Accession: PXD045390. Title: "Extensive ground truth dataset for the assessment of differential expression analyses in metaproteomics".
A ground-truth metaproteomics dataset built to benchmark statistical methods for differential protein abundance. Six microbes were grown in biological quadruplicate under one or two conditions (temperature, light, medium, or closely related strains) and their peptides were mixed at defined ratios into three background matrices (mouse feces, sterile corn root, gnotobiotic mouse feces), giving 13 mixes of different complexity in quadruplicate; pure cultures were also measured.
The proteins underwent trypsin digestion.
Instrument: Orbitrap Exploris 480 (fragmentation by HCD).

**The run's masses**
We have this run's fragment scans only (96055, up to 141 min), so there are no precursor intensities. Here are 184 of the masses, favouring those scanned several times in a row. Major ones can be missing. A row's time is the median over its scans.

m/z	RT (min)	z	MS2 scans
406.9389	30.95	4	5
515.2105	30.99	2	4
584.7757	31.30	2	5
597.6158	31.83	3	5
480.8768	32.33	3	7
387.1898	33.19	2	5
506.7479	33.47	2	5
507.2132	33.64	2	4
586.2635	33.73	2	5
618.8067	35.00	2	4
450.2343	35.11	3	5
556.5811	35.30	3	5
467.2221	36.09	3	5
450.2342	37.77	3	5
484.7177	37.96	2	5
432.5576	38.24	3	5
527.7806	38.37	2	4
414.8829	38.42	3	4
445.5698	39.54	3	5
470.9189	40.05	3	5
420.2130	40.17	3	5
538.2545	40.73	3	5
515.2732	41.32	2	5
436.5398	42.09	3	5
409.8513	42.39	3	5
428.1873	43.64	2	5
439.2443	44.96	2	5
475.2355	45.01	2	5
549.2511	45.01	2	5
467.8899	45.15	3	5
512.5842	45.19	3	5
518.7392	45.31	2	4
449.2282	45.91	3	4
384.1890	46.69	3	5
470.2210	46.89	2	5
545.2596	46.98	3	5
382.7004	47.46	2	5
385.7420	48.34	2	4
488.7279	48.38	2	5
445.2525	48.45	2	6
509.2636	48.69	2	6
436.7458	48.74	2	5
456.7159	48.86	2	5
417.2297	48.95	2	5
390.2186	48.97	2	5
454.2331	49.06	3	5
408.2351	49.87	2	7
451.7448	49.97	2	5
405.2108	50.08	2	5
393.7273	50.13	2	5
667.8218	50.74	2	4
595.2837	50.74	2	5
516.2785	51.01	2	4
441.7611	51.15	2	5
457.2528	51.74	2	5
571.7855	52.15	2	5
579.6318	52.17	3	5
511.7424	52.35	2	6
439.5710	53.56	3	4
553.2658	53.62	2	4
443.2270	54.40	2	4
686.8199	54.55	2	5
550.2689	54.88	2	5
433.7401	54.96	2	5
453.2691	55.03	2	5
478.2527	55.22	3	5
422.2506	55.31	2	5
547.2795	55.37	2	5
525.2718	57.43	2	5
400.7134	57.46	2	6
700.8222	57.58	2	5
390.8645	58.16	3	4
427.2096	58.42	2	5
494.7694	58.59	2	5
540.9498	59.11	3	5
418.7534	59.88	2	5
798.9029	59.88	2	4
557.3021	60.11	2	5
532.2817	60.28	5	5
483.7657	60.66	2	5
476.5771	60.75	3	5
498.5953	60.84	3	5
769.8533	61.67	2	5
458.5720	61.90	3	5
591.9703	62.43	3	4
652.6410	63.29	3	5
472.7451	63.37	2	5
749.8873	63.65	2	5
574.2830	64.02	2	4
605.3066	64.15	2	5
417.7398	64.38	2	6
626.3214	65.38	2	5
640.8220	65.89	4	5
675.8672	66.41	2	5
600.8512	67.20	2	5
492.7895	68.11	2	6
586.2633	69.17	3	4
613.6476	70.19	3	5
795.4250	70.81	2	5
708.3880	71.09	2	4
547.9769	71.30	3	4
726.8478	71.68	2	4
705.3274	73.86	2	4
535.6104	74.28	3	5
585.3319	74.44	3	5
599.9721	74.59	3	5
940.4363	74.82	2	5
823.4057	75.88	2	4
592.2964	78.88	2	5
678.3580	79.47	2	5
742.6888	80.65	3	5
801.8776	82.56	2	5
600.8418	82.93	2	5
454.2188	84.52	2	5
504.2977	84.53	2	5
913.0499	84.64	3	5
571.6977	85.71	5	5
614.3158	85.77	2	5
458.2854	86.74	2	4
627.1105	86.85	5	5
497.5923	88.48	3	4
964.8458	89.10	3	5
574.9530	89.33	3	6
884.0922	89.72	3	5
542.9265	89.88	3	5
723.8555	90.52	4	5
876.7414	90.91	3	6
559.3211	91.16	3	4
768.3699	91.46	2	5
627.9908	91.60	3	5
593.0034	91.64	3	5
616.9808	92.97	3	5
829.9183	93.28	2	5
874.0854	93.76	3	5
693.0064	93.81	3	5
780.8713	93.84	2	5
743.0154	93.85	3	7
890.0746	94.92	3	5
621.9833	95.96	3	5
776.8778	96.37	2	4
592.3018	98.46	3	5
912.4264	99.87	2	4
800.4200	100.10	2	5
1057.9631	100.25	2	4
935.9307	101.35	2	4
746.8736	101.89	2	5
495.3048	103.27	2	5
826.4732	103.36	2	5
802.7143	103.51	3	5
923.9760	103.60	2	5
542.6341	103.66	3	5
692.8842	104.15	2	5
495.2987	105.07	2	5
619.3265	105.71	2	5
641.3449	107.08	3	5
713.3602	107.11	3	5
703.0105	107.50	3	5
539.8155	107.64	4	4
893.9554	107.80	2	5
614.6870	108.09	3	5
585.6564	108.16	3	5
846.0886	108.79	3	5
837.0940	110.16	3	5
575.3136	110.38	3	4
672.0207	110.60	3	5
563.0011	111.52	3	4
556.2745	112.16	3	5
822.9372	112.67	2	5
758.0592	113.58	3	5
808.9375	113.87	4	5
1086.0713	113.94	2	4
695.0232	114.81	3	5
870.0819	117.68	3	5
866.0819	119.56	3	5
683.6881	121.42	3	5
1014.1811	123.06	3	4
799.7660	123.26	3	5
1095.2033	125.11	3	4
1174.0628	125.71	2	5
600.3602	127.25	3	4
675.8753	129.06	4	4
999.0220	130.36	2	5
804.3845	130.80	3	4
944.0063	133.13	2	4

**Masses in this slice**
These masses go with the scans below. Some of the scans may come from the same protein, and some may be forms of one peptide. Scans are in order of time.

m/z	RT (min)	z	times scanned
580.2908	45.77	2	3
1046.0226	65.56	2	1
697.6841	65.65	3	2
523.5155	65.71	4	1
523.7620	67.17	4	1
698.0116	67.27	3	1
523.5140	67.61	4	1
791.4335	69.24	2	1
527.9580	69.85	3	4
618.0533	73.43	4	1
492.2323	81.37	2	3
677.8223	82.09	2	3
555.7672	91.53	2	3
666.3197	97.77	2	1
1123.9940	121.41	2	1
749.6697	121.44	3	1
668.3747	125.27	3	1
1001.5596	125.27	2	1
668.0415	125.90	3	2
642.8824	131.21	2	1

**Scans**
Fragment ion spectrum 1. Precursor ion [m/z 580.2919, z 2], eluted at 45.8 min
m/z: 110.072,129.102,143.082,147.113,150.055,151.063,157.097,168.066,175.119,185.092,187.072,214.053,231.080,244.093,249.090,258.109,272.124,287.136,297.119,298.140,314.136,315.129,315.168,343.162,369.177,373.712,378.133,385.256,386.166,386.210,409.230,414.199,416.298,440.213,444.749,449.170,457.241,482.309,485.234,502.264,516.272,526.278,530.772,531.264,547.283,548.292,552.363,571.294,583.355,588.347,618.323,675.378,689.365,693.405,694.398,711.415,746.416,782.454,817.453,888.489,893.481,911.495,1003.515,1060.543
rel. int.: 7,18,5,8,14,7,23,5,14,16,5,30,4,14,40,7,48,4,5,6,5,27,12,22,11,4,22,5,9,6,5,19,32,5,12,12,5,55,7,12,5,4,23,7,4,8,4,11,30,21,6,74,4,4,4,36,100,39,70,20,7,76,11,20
Annotated peaks:
y1	175.119
y3	385.256
y4	482.309
y5	583.355
y6	711.415
y7	782.454
y8	911.495
b2	249.090
b3	378.133
b4	449.170
y6-H2O	693.405
y8-H2O	893.481
b2-CH4SO	185.092
b2-H2O	231.080
b3-CH4SO	314.136
p-CH4SO 2+	548.292
Peptide: TM(ox)EAQTPPIR
Reliability: 0.99
Protein: Phenylalanine--tRNA ligase alpha subunit (pheS, Q1MMP3, Rhizobium johnstonii)

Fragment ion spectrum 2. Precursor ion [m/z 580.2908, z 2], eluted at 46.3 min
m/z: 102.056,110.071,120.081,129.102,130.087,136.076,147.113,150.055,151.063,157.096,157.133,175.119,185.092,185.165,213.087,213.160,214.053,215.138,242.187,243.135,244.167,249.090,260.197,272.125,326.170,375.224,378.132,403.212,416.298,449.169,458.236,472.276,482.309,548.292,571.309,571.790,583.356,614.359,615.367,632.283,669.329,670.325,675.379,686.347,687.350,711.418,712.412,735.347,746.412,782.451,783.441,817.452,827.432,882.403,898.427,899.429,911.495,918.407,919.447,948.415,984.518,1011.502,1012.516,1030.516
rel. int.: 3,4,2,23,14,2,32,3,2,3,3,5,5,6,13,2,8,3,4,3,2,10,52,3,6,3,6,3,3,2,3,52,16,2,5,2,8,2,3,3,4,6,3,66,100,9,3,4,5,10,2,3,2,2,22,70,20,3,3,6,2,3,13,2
The same precursor as scan 1. The peaks in common include scan 1's b3, b4, y1, y4, y5, y6, y7 and y8.
Annotated peaks:
y1	175.119
y4	482.309
y5	583.356
y6	711.418
y7	782.451
y8	911.495
b2	249.090
b3	378.132
b4	449.169
b2-CH4SO	185.092
p-CH4SO 2+	548.292
immonium E	102.056
Peptide: TM(ox)EAQTPPIR
Reliability: 0.90
Protein: Phenylalanine--tRNA ligase alpha subunit (pheS, Q1MMP3, Rhizobium johnstonii)
Probably mixed in: RATELDPDLK (2+, m/z 579.31): y1 147.113, y2 260.197, y3 375.224, b4 458.236, y4 472.276, b6 686.347, b8 898.427

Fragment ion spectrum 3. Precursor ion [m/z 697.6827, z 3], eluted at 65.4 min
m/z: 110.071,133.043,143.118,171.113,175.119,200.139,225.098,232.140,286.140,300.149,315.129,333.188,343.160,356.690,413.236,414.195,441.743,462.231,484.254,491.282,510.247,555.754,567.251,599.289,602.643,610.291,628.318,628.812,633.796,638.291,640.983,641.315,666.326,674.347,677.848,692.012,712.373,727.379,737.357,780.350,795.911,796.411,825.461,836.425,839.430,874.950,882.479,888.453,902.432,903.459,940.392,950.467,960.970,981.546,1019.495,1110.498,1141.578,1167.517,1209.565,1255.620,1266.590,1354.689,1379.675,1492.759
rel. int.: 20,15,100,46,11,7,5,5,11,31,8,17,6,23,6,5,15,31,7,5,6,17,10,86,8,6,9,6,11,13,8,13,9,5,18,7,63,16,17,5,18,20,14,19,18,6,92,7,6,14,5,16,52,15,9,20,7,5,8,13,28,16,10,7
Annotated peaks:
y1	175.119
y2	232.140
y3	333.188
y4	462.231
y5	599.289
y5 2+	300.149
y6	712.373
y6 2+	356.690
y7	825.461
y7 2+	413.236
y8	882.479
y8 2+	441.743
y9	981.546
y9 2+	491.282
y10	1141.578
y11	1255.620
y11 2+	628.318
y12	1354.689
y12 2+	677.848
y13 2+	727.379
y14 2+	795.911
y15 2+	839.430
y16 2+	874.950
y17 2+	903.459
y17 3+	602.643
y18 2+	960.970
y18 3+	640.983
b2	171.113
b3	286.140
b4	343.160
b5	414.195
b7	638.291
b8	737.357
b9	836.425
b10	950.467
b11	1110.498
b11 2+	555.754
b12	1209.565
b13	1266.590
b13 2+	633.796
b14	1379.675
b15	1492.759
a2	143.118
a7	610.291
p-NH3 3+	692.012
int(SH)	225.098
immonium H	110.071
immonium C(cam)	133.043
y18 3+ isotope	641.315
y14 2+ isotope	796.411
Peptide: AVDGASHVVNC(cam)VGILHETGR
Reliability: 0.99
Protein: NADH-ubiquinone oxidoreductase subunit (RL0329, Q1MMI3, Rhizobium johnstonii)

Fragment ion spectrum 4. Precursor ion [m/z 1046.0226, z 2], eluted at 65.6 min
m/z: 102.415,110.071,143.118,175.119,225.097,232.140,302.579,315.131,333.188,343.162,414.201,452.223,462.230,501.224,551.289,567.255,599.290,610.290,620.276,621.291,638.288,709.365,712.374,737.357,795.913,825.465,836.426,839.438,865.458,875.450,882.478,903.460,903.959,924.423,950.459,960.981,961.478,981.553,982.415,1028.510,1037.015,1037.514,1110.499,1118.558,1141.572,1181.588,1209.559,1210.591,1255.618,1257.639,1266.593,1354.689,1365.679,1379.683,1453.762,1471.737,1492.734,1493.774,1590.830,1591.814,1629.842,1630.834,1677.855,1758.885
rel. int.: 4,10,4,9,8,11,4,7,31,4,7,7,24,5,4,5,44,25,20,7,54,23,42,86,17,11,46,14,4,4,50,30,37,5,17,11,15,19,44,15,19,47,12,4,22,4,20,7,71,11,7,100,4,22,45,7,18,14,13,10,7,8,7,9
The same neutral mass as scan 3, at another charge and at about the same time. Recurring here: that scan's y9, y10, y11, y12, y14 2+, y15 2+, y17 2+ and y18 2+.
Annotated peaks:
y1	175.119
y2	232.140
y3	333.188
y4	462.230
y5	599.290
y6	712.374
y7	825.465
y8	882.478
y9	981.553
y10	1141.572
y11	1255.618
y12	1354.689
y13	1453.762
y14	1590.830
y14 2+	795.913
y15	1677.855
y15 2+	839.438
y17 2+	903.460
y18 2+	960.981
b4	343.162
b5	414.201
b6	501.224
b7	638.288
b8	737.357
b9	836.426
b10	950.459
b11	1110.499
b12	1209.559
b13	1266.593
b14	1379.683
b15	1492.734
b16	1629.842
b17	1758.885
y8-NH3	865.458
b7-H2O	620.276
a2	143.118
a7	610.290
a8	709.365
p-H2O 2+	1037.015
p-NH3 2+	1037.514
int(SH)	225.097
immonium H	110.071
y17 2+ isotope	903.959
y18 2+ isotope	961.478
b16 isotope	1630.834
Peptide: AVDGASHVVNC(cam)VGILHETGR
Reliability: 0.99
Protein: NADH-ubiquinone oxidoreductase subunit (RL0329, Q1MMI3, Rhizobium johnstonii)

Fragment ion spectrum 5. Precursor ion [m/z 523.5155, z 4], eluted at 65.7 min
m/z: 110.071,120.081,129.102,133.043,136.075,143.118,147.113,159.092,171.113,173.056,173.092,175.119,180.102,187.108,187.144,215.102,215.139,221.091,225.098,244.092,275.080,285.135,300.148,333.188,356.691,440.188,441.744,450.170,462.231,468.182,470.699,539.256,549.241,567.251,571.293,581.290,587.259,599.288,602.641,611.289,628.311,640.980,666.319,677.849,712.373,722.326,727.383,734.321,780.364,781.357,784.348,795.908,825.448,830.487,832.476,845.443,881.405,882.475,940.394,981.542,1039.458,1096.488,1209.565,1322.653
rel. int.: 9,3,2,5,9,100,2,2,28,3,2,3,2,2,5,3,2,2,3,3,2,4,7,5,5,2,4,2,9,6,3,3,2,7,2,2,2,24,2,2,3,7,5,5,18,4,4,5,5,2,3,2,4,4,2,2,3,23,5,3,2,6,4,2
Same neutral mass as scan 4, at another charge and at about the same time. Shared peaks include scan 4's y3, y4, y5, y6, y7, y8, y9 and y14 2+.
Annotated peaks:
y1	175.119
y3	333.188
y4	462.231
y5	599.288
y5 2+	300.148
y6	712.373
y6 2+	356.691
y7	825.448
y8	882.475
y8 2+	441.744
y9	981.542
y10 2+	571.293
y11 2+	628.311
y12 2+	677.849
y13 2+	727.383
y14 2+	795.908
y17 3+	602.641
y18 3+	640.980
b2	171.113
b12	1209.565
a2	143.118
int(DG)	173.056
int(VD-CO)	187.108
int(VD)	215.102
int(SH)	225.098
int(DGA)	244.092
int(NC(cam))	275.080
immonium H	110.071
immonium C(cam)	133.043
Peptide: AVDGASHVVNC(cam)VGILHETGR
Reliability: 0.99
Protein: NADH-ubiquinone oxidoreductase subunit (RL0329, Q1MMI3, Rhizobium johnstonii)

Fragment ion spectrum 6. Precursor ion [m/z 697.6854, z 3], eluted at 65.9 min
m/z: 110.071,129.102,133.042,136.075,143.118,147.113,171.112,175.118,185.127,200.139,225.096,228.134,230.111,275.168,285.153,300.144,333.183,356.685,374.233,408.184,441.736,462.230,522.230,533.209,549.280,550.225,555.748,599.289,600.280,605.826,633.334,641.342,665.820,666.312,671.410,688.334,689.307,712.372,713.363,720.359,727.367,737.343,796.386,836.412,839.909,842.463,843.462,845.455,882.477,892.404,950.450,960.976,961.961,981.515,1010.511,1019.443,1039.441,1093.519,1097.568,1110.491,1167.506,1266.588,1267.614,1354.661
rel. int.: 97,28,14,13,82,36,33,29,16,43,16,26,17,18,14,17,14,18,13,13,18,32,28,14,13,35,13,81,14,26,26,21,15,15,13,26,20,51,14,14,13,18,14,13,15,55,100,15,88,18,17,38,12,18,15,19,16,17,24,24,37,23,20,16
Same neutral mass as scan 5, at another charge and at about the same time. Recurring here: scan 5's y3, y4, y5, y5 2+, y6, y6 2+, y8 and y8 2+.
Annotated peaks:
y1	175.118
y3	333.183
y4	462.230
y5	599.289
y5 2+	300.144
y6	712.372
y6 2+	356.685
y8	882.477
y8 2+	441.736
y18 2+	960.976
y19 2+	1010.511
b2	171.112
b8	737.343
b9	836.412
b11	1110.491
b11 2+	555.748
b13	1266.588
b19-NH3 2+	950.450
a2	143.118
int(SH)	225.096
immonium H	110.071
immonium C(cam)	133.042
Peptide: AVDGASHVVNC(cam)VGILHETGR
Reliability: 0.99
Protein: NADH-ubiquinone oxidoreductase subunit (RL0329, Q1MMI3, Rhizobium johnstonii)

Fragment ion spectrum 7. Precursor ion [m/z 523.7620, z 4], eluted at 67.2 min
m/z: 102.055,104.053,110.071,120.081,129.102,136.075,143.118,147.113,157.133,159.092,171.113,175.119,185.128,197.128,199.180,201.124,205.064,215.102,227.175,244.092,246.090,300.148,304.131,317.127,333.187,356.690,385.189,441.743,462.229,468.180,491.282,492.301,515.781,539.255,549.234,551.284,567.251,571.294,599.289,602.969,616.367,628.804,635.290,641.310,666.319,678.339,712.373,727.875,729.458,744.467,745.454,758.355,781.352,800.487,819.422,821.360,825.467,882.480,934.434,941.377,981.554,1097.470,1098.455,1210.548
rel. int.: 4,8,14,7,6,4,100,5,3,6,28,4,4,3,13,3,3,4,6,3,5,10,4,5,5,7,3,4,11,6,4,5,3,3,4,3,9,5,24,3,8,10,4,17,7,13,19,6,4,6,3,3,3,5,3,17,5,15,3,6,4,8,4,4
Relative to scan 6, this peptide measures about 0.98 Da heavier. Recurring here: that scan's y3, y4, y5, y5 2+, y6, y6 2+, y8 and y8 2+.
Annotated peaks:
y1	175.119
y3	333.187
y4	462.229
y5	599.289
y5 2+	300.148
y6	712.373
y6 2+	356.690
y8	882.480
y8 2+	441.743
y9	981.554
y9 2+	491.282
y10 2+	571.294
y11 2+	628.804
y12 2+	678.339
y13 2+	727.875
y17 3+	602.969
y18 3+	641.310
b2	171.113
b12	1210.548
b10-NH3	934.434
a2	143.118
int(IL-CO)	199.180
int(VD)	215.102
int(IL)	227.175
int(DGA)	244.092
int(C(cam)VG)	317.127
immonium E	102.055
immonium H	110.071
Peptide: AVDGASHVVN(deam)C(cam)VGILHETGR
Reliability: 0.99
Protein: NADH-ubiquinone oxidoreductase subunit (RL0329, Q1MMI3, Rhizobium johnstonii)

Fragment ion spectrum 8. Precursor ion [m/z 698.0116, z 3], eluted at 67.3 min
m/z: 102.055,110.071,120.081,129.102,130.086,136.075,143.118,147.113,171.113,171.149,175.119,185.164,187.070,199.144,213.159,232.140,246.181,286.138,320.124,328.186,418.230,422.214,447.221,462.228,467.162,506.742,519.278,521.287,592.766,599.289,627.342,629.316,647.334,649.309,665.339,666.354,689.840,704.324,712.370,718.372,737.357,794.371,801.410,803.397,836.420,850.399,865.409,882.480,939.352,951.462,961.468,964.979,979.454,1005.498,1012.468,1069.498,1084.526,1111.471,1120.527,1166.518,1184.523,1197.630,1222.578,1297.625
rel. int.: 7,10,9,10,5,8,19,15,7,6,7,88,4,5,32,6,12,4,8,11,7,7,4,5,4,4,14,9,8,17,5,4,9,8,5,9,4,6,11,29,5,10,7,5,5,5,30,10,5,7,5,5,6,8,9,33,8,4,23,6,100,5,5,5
Same neutral mass as scan 7, in a different charge state and at about the same time. Recurring here: that scan's b2, y1, y4, y5, y6 and y8.
Annotated peaks:
y1	175.119
y2	232.140
y4	462.228
y5	599.289
y6	712.370
y8	882.480
y18 2+	961.468
b2	171.113
b3	286.138
b8	737.357
b9	836.420
b10	951.462
b11	1111.471
a2	143.118
immonium E	102.055
immonium H	110.071
Peptide: AVDGASHVVN(deam)C(cam)VGILHETGR
Reliability: 0.98
Protein: NADH-ubiquinone oxidoreductase subunit (RL0329, Q1MMI3, Rhizobium johnstonii)

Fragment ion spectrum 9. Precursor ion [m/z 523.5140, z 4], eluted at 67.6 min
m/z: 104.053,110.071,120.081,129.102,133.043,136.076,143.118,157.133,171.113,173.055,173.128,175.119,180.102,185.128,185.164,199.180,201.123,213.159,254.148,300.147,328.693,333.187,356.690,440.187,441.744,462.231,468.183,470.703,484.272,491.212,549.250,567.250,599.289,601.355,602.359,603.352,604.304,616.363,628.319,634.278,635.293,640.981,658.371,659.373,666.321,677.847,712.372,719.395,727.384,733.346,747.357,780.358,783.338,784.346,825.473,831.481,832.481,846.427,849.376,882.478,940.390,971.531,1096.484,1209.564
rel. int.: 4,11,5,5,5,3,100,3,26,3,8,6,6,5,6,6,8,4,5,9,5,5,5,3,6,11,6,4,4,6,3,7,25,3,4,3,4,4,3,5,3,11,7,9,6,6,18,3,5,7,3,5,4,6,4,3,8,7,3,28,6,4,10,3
The same neutral mass as scan 3, at another charge, but 2 min later. Shared peaks include that scan's y6, y6 2+, y8, y8 2+, y11 2+, y12 2+, y13 2+ and y18 3+.
Annotated peaks:
y1	175.119
y3	333.187
y4	462.231
y5	599.289
y5 2+	300.147
y6	712.372
y6 2+	356.690
y8	882.478
y8 2+	441.744
y11 2+	628.319
y12 2+	677.847
y13 2+	727.384
y18 3+	640.981
b2	171.113
b12	1209.564
a2	143.118
int(DG)	173.055
immonium H	110.071
immonium C(cam)	133.043
Peptide: AVDGASHVVNC(cam)VGILHETGR
Reliability: 0.99
Protein: NADH-ubiquinone oxidoreductase subunit (RL0329, Q1MMI3, Rhizobium johnstonii)

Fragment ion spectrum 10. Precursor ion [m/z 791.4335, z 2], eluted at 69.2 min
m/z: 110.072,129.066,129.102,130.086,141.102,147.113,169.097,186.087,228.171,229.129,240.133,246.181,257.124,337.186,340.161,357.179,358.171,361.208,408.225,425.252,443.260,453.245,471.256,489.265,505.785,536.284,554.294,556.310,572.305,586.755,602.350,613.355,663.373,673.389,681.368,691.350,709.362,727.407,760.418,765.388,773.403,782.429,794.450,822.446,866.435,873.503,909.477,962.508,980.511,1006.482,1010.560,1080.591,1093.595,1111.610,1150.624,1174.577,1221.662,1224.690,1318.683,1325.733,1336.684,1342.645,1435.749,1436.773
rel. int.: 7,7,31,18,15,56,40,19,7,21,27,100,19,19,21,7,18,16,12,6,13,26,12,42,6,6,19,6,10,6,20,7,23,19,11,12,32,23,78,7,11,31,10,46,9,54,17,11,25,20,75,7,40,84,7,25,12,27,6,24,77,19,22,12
Annotated peaks:
y1	147.113
y2	246.181
y3	361.208
y5	489.265
y6	602.350
y7	673.389
y8	760.418
y9	873.503
y10	1010.560
y10 2+	505.785
y11	1111.610
y11 2+	556.310
y12	1224.690
y13	1325.733
y13 2+	663.373
y15 2+	727.407
b2	129.066
b3	186.087
b4	257.124
b5	358.171
b6	471.256
b7	572.305
b8	709.362
b9	822.446
b10	909.477
b11	980.511
b12	1093.595
b13	1150.624
b14	1221.662
b15	1336.684
b16	1435.749
y1-H2O	129.102
y1-NH3	130.086
y2-H2O	228.171
y15-NH3	1436.773
b5-H2O	340.161
b6-H2O	453.245
b7-H2O	554.294
b8-H2O	691.350
b11-H2O	962.508
b15-H2O	1318.683
a4	229.129
a6	443.260
a8	681.368
a9	794.450
p-H2O 2+	782.429
int(IGAD)	357.179
immonium H	110.072
Peptide: GAGATLTHISAIGADVK
Reliability: 0.99
Protein: NADH-ubiquinone oxidoreductase subunit (RL0329, Q1MMI3, Rhizobium johnstonii)

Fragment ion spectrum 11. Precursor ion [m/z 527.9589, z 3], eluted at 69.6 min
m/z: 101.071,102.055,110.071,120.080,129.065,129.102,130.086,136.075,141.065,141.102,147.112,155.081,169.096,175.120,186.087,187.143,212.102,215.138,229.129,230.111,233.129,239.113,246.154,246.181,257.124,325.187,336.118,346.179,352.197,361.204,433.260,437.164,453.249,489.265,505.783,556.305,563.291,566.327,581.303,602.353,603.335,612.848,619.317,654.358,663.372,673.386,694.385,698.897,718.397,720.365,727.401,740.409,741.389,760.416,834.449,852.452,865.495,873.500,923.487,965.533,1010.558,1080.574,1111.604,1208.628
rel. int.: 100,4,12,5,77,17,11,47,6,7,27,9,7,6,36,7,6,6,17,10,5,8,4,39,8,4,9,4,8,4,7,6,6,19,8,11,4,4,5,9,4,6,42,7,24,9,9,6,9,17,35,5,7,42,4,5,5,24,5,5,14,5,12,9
Same neutral mass as scan 10, in a different charge state and at about the same time. Recurring here: that scan's y8, y9, y10, y10 2+, y11, y11 2+, y13 2+ and y15 2+.
Annotated peaks:
y1	147.112
y2	246.181
y3	361.204
y5	489.265
y6	602.353
y7	673.386
y8	760.416
y9	873.500
y10	1010.558
y10 2+	505.783
y11	1111.604
y11 2+	556.305
y12 2+	612.848
y13 2+	663.372
y14 2+	698.897
y15 2+	727.401
b2	129.065
b3	186.087
b4	257.124
y1-H2O	129.102
y1-NH3	130.086
y15-H2O 2+	718.397
b4-H2O	239.113
b8-H2O 2+	346.179
a2	101.071
a4	229.129
int(TL-CO)	187.143
int(GAT-H2O)	212.102
int(TL)	215.138
int(GAT)	230.111
int(LTH)	352.197
immonium H	110.071
Peptide: GAGATLTHISAIGADVK
Reliability: 0.99
Protein: NADH-ubiquinone oxidoreductase subunit (RL0329, Q1MMI3, Rhizobium johnstonii)
Probably mixed in: DGYTPFEAR (2+, m/z 528.24): y1 175.120, y2 246.154, b3 336.118, b4 437.164, y5 619.317, y6 720.365

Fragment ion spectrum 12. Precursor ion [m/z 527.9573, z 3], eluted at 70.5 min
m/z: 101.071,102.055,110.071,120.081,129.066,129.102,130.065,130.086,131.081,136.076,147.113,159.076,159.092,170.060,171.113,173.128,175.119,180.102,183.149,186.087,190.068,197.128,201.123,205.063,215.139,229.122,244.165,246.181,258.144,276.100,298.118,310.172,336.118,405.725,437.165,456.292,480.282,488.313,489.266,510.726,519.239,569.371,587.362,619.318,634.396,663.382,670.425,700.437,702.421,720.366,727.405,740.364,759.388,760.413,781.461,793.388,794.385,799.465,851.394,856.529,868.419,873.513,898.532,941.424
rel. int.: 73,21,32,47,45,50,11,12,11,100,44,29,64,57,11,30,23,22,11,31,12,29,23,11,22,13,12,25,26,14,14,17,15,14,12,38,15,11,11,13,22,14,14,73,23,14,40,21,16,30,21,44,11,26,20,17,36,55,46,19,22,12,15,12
The same neutral mass as scan 10, in a different charge state. The peaks in common include that scan's b2, b3, y1, y2, y5, y8 and y15 2+.
Annotated peaks:
y1	147.113
y2	246.181
y5	489.266
y8	760.413
y15 2+	727.405
b2	129.066
b3	186.087
y1-H2O	129.102
y1-NH3	130.086
a2	101.071
immonium H	110.071
Peptide: GAGATLTHISAIGADVK
Reliability: 0.99
Protein: NADH-ubiquinone oxidoreductase subunit (RL0329, Q1MMI3, Rhizobium johnstonii)
Probably mixed in: SAVETLPLAR (2+, m/z 528.80): b2 159.076, y1 175.119, b3 258.144, y4 456.292, y6 670.425, y7 799.465, y8 898.532

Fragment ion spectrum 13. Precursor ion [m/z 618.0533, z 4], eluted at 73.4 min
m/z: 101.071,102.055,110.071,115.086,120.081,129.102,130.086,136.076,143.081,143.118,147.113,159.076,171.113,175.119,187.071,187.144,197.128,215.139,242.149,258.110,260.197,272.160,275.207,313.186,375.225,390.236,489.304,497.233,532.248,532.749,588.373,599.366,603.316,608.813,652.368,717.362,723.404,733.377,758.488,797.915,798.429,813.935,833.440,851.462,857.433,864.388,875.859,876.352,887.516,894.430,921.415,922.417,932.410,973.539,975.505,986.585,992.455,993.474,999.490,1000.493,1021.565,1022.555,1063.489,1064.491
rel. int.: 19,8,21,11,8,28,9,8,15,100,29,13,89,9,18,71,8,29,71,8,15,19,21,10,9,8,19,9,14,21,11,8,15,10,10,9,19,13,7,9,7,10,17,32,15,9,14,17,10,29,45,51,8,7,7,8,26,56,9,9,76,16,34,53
Annotated peaks:
y1	147.113
y2	275.207
y3	390.236
y4	489.304
y5	588.373
y7	758.488
y8	887.516
y9	986.585
y14 2+	813.935
y1-H2O	129.102
y1-NH3	130.086
b16-NH3 2+	875.859
b17-NH3 2+	932.410
a1	101.071
immonium E	102.055
immonium H	110.071
immonium F	120.081
Peptide: QDSDATHSPMFHQVEGLVVDKK picked at isotope +1
Reliability: 0.90
Protein: Phenylalanine--tRNA ligase alpha subunit (pheS, Q1MMP3, Rhizobium johnstonii)

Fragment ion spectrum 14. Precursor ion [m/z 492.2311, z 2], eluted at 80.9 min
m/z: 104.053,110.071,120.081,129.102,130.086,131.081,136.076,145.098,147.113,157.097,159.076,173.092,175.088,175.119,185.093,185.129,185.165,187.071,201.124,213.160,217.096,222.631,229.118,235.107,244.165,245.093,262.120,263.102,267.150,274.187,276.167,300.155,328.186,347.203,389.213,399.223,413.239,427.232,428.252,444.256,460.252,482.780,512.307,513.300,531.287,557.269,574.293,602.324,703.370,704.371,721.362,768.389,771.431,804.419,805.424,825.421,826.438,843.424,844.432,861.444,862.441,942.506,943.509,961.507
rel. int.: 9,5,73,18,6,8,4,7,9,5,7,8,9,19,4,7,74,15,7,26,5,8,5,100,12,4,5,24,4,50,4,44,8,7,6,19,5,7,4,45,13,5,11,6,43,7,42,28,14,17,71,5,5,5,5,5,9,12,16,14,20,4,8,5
Annotated peaks:
y1	175.119
y2	274.187
y3	389.213
y4	460.252
y5	574.293
y6	721.362
b2	263.102
y5-NH3	557.269
b2-H2O	245.093
a2	235.107
immonium F	120.081
Peptide: DFFNADVR
Reliability: 0.99
Protein: Phenylalanine--tRNA ligase alpha subunit (pheS, Q1MMP3, Rhizobium johnstonii)
Probably mixed in: VLDALVGTTASPATR (3+, m/z 491.27): b2 213.160, y2 276.167, b3 328.186, y3 347.203, b4 399.223, y4 444.256, b5 512.307, y5 531.287, y6 602.324, y7 703.370, y8 804.419, y9 861.444

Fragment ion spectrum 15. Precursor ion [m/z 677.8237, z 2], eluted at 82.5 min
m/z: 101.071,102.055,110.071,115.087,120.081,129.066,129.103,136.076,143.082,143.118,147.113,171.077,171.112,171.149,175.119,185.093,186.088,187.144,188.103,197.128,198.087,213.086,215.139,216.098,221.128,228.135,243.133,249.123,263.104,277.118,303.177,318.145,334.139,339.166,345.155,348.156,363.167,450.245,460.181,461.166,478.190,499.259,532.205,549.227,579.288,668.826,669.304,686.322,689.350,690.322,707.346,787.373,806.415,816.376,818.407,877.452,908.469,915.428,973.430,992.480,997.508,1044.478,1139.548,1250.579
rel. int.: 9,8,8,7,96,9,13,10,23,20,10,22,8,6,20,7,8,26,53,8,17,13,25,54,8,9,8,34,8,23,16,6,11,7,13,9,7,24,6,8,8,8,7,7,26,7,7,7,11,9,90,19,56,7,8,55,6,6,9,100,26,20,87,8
Annotated peaks:
y1	175.119
y3	303.177
y4	450.245
y5	579.288
y6	707.346
y7	806.415
y8	877.452
y9	992.480
y10	1139.548
b2	216.098
b3	363.167
b4	478.190
b5	549.227
y6-NH3	690.322
b2-H2O	198.087
b3-H2O	345.155
b4-H2O	460.181
b4-NH3	461.166
b5-NH3	532.205
a2	188.103
p-NH3 2+	669.304
int(GA)	129.066
int(AV-CO)	143.118
int(AV)	171.112
int(TF-CO)	221.128
int(VQ)	228.135
int(TF)	249.123
int(FD)	263.104
int(EF)	277.118
int(FDA)	334.139
immonium Q	101.071
immonium E	102.055
immonium F	120.081
Peptide: NTFDAVQEFGAR
Reliability: 0.99
Protein: NADH-ubiquinone oxidoreductase subunit (RL0329, Q1MMI3, Rhizobium johnstonii)

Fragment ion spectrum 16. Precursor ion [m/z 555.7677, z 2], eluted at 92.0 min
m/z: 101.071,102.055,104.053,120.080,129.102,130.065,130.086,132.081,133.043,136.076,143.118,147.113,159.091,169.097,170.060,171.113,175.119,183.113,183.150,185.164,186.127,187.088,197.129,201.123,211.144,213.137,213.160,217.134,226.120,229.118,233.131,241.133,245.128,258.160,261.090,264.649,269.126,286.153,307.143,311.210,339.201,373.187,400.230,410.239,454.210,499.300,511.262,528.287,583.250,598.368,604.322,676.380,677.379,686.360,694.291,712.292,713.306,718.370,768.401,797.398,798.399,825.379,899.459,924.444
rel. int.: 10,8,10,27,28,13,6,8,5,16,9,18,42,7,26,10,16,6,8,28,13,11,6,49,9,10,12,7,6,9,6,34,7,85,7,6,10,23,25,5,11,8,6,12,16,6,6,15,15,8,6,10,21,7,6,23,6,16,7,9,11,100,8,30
Annotated peaks:
y1	147.113
y2	307.143
y3	454.210
y4	583.250
y5	712.292
y6	825.379
y7	924.444
b2	286.153
b4	528.287
y1-H2O	129.102
y1-NH3	130.086
y5-H2O	694.291
a2	258.160
int(VL-CO)	185.164
int(VL)	213.160
immonium E	102.055
immonium F	120.080
immonium C(cam)	133.043
immonium W	159.091
Peptide: WVLEEFC(cam)K
Reliability: 0.99
Protein: Phenylalanine--tRNA ligase alpha subunit (pheS, Q1MMP3, Rhizobium johnstonii)

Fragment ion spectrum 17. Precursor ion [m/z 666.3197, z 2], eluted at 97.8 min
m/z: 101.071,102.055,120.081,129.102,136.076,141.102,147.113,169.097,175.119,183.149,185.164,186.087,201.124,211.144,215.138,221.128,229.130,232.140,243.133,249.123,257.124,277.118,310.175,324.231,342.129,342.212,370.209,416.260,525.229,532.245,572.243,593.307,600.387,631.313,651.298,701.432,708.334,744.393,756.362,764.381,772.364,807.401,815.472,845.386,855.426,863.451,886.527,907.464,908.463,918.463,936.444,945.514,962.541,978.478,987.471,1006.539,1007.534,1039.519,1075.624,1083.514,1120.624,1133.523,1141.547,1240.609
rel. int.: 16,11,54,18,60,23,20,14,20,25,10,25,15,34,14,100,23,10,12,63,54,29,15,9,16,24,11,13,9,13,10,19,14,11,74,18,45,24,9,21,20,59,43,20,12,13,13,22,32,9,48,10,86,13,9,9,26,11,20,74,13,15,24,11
Annotated peaks:
y1	175.119
y5	593.307
y6	708.334
y7	807.401
y8	936.444
y9	1083.514
b2	249.123
b4	525.229
a2	221.128
immonium E	102.055
immonium F	120.081
Peptide: TFFEVDSVTMR
Reliability: 0.99
Protein: Phenylalanine--tRNA ligase alpha subunit (pheS, Q1MMP3, Rhizobium johnstonii)
Probably mixed in: APSYSHLVYDVLPDEYK (3+, m/z 665.99): y1 147.113, b2 169.097, y2 310.175, y5 651.298, b7 756.362, y6 764.381, y7 863.451, y8 978.478, b10 1133.523, y9 1141.547, y10 1240.609

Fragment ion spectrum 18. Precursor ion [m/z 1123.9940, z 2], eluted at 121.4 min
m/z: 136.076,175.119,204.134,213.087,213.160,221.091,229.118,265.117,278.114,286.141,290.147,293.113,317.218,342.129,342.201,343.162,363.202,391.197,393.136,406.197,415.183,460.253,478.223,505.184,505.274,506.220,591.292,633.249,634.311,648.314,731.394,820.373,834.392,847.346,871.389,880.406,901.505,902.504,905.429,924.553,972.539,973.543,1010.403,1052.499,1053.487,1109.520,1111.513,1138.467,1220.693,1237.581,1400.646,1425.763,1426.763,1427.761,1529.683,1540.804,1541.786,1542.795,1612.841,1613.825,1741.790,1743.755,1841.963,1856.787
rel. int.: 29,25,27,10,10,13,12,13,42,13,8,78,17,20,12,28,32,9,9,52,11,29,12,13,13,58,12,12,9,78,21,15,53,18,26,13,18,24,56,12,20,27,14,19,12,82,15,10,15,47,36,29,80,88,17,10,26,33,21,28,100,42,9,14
Annotated peaks:
y1	175.119
y2	290.147
y4	460.253
y5	591.292
y6	648.314
y7	834.392
y8	905.429
y9	1052.499
y10	1109.520
y11	1237.581
y12	1400.646
y13	1529.683
y15 2+	871.389
y16	1856.787
b2	221.091
b3	278.114
b4	391.197
b5	506.220
b8	847.346
b9	1010.403
b10	1138.467
a4	363.202
int(DP)	213.087
int(LD)	229.118
int(GLD)	286.141
int(PDE)	342.129
int(GGLD)	343.162
int(PDEYQ)	633.249
immonium Y	136.076
Peptide: YGGLDPDEYQGFAWGMGLDR
Reliability: 0.99
Protein: Phenylalanine--tRNA ligase alpha subunit (pheS, Q1MMP3, Rhizobium johnstonii)
Probably mixed in: YEIVEADPENIAGLGDEILGK (2+, m/z 1123.07): y2 204.134, b2 293.113, y3 317.218, b3 406.197, b5 634.311, y7 731.394, b7 820.373, y10 972.539, y14 1425.763

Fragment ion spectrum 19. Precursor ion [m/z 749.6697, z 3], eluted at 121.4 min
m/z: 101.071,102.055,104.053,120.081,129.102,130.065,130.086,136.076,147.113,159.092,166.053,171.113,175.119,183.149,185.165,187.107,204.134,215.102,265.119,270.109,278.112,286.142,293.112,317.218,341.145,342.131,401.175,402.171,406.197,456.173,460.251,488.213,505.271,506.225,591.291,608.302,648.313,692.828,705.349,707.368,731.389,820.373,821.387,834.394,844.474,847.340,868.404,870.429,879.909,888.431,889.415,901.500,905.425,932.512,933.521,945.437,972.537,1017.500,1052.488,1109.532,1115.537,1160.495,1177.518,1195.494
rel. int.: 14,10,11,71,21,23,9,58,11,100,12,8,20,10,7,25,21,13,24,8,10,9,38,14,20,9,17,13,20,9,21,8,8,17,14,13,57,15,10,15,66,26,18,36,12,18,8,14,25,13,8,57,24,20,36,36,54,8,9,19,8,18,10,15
Same neutral mass as scan 18, in a different charge state and at about the same time. The peaks in common include scan 18's y1, y4, y5, y6, y7, y8, y9 and y10.
Annotated peaks:
y1	175.119
y4	460.251
y5	591.291
y6	648.313
y7	834.394
y8	905.425
y9	1052.488
y10	1109.532
b3	278.112
b5	506.225
b8	847.340
b11	1195.494
b5-H2O	488.213
int(GLD)	286.142
int(PDE)	342.131
immonium Q	101.071
immonium E	102.055
immonium M	104.053
immonium F	120.081
immonium Y	136.076
immonium W	159.092
Peptide: YGGLDPDEYQGFAWGMGLDR
Reliability: 0.99
Protein: Phenylalanine--tRNA ligase alpha subunit (pheS, Q1MMP3, Rhizobium johnstonii)

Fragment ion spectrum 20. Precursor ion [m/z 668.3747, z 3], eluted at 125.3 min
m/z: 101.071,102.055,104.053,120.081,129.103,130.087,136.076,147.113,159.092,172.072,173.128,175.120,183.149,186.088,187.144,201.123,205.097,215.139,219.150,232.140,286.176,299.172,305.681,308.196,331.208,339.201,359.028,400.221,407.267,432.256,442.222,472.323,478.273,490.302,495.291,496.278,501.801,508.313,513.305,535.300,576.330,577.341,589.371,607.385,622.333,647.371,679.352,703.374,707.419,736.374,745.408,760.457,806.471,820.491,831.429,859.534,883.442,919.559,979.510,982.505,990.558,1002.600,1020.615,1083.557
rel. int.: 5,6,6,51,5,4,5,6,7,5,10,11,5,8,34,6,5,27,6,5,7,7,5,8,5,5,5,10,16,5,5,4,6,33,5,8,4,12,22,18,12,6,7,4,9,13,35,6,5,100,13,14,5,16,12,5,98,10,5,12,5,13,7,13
Annotated peaks:
y1	175.120
y2	232.140
y3	331.208
y4	478.273
y5	535.300
y6	622.333
y7	679.352
y8	736.374
y9	883.442
y9 2+	442.222
y10	982.505
y11	1083.557
y15 2+	745.408
b2	215.139
b3	286.176
b4	400.221
b5	513.305
b7	707.419
b8	820.491
b9	919.559
b10	1020.615
b5-H2O	495.291
b5-NH3	496.278
b10-H2O	1002.600
a2	187.144
int(VT-CO)	173.128
int(AN)	186.088
int(VT)	201.123
int(FG)	205.097
int(LAN)	299.172
int(LPP)	308.196
int(PPLV)	407.267
int(PPLVT)	508.313
int(PPLVTV)	607.385
immonium F	120.081
Peptide: TLANLPPLVTVFGGSGFVGR picked at isotope +1
Reliability: 0.99
Protein: NADH-ubiquinone oxidoreductase subunit (RL0329, Q1MMI3, Rhizobium johnstonii)

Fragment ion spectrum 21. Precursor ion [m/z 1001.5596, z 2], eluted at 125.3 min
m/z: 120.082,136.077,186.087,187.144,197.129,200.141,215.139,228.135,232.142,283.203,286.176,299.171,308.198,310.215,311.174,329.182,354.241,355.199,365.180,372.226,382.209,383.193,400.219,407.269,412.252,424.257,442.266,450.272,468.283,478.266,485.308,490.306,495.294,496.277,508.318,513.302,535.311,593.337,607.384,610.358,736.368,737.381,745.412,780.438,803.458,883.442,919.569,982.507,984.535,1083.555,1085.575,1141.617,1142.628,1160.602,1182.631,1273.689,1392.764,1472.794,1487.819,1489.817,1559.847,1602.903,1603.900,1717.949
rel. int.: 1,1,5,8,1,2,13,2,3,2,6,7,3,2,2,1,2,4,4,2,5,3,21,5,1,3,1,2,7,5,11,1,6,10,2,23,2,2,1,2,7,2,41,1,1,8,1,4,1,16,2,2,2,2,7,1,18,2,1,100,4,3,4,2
Annotated peaks:
y2	232.142
y8	736.368
y9	883.442
y10	982.507
y11	1083.555
y12	1182.631
y14	1392.764
y15	1489.817
y15 2+	745.412
y16	1602.903
b2	215.139
b3	286.176
b4	400.219
b5	513.302
b6	610.358
b9	919.569
y15-NH3	1472.794
b2-H2O	197.129
b4-H2O	382.209
b4-NH3	383.193
b5-H2O	495.294
b5-NH3	496.277
b6-NH3	593.337
b8-NH3	803.458
a2	187.144
a4	372.226
a5	485.308
int(AN)	186.087
int(NL-CO)	200.141
int(NL)	228.135
int(LAN)	299.171
int(LPP)	308.198
int(PLV)	310.215
int(PPLVTV)	607.384
immonium F	120.082
y16 isotope	1603.900
Peptide: TLANLPPLVTVFGGSGFVGR
Reliability: 0.99
Protein: NADH-ubiquinone oxidoreductase subunit (RL0329, Q1MMI3, Rhizobium johnstonii)

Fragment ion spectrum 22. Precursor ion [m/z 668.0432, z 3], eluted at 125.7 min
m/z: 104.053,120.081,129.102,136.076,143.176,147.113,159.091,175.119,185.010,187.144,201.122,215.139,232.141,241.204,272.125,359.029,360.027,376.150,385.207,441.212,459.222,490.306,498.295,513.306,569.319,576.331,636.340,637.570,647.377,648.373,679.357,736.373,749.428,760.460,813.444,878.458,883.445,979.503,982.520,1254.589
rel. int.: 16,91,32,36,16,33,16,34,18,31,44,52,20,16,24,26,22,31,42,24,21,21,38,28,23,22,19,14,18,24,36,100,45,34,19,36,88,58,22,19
Same neutral mass as scan 21, at another charge and at about the same time. The peaks in common include that scan's b2, b5, y2, y8, y9 and y10.
Annotated peaks:
y1	175.119
y2	232.141
y7	679.357
y8	736.373
y9	883.445
y10	982.520
b2	215.139
b5	513.306
a2	187.144
immonium F	120.081
Peptide: TLANLPPLVTVFGGSGFVGR
Reliability: 0.90
Protein: NADH-ubiquinone oxidoreductase subunit (RL0329, Q1MMI3, Rhizobium johnstonii)

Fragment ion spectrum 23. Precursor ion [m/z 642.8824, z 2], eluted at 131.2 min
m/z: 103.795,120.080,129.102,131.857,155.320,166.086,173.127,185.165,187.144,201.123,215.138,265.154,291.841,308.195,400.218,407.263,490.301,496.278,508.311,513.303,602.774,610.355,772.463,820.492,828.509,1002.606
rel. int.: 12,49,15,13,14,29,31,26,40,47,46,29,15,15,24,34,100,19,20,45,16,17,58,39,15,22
Against scan 21, this peptide measures about 717.35 Da lighter. The peaks in common include scan 21's b2, b4, b5 and b6. Shifted by that mass: scan 21's y9 to 166.086 (y1 here), y10 to 265.154 (y2 here), y15 to 772.463 (y7 here).
Annotated peaks:
y1	166.086
y2	265.154
y7	772.463
b2	215.138
b4	400.218
b5	513.303
b6	610.355
b8	820.492
b5-NH3	496.278
b10-H2O	1002.606
a2	187.144
int(VT-CO)	173.127
int(VT)	201.123
int(LPP)	308.195
int(PPLV)	407.263
int(PPLVT)	508.311
immonium F	120.080
Peptide: TLANLPPLVTVF
Reliability: 0.99
Protein: NADH-ubiquinone oxidoreductase subunit (RL0329, Q1MMI3, Rhizobium johnstonii)

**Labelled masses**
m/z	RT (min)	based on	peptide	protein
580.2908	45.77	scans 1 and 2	TM(ox)EAQTPPIR	pheS
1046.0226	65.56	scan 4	AVDGASHVVNC(cam)VGILHETGR	NADH-ubiquinone oxidoreductase subunit (Q1MMI3)
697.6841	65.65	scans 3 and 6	AVDGASHVVNC(cam)VGILHETGR	NADH-ubiquinone oxidoreductase subunit (Q1MMI3)
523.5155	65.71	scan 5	AVDGASHVVNC(cam)VGILHETGR	NADH-ubiquinone oxidoreductase subunit (Q1MMI3)
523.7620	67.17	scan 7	AVDGASHVVN(deam)C(cam)VGILHETGR	NADH-ubiquinone oxidoreductase subunit (Q1MMI3)
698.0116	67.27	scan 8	AVDGASHVVN(deam)C(cam)VGILHETGR	NADH-ubiquinone oxidoreductase subunit (Q1MMI3)
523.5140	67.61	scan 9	AVDGASHVVNC(cam)VGILHETGR	NADH-ubiquinone oxidoreductase subunit (Q1MMI3)
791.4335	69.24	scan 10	GAGATLTHISAIGADVK	NADH-ubiquinone oxidoreductase subunit (Q1MMI3)
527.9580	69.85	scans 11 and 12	GAGATLTHISAIGADVK	NADH-ubiquinone oxidoreductase subunit (Q1MMI3)
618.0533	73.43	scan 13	QDSDATHSPMFHQVEGLVVDKK picked at isotope +1	pheS
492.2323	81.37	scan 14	DFFNADVR	pheS
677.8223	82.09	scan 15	NTFDAVQEFGAR	NADH-ubiquinone oxidoreductase subunit (Q1MMI3)
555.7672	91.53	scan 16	WVLEEFC(cam)K	pheS
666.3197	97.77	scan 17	TFFEVDSVTMR	pheS
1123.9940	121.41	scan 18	YGGLDPDEYQGFAWGMGLDR	pheS
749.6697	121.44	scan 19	YGGLDPDEYQGFAWGMGLDR	pheS
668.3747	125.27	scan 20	TLANLPPLVTVFGGSGFVGR picked at isotope +1	NADH-ubiquinone oxidoreductase subunit (Q1MMI3)
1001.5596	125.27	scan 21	TLANLPPLVTVFGGSGFVGR	NADH-ubiquinone oxidoreductase subunit (Q1MMI3)
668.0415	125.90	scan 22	TLANLPPLVTVFGGSGFVGR	NADH-ubiquinone oxidoreductase subunit (Q1MMI3)
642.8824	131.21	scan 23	TLANLPPLVTVF	NADH-ubiquinone oxidoreductase subunit (Q1MMI3)

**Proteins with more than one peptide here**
- Scans 1, 2, 13, 14, 16, 17, 18 and 19: 6 peptides of Phenylalanine--tRNA ligase alpha subunit (pheS, Q1MMP3, Rhizobium johnstonii). These scans cover residues 184-193, 203-224, 232-250, 300-319 and 332-339 of its 360 residues.
- Scans 3, 4, 5, 6, 7, 8, 9, 10, 11, 12, 15, 20, 21, 22 and 23: 5 peptides of NADH-ubiquinone oxidoreductase subunit (RL0329, Q1MMI3, Rhizobium johnstonii). These scans cover residues 2-21, 72-103 and 111-127 of its 326 residues.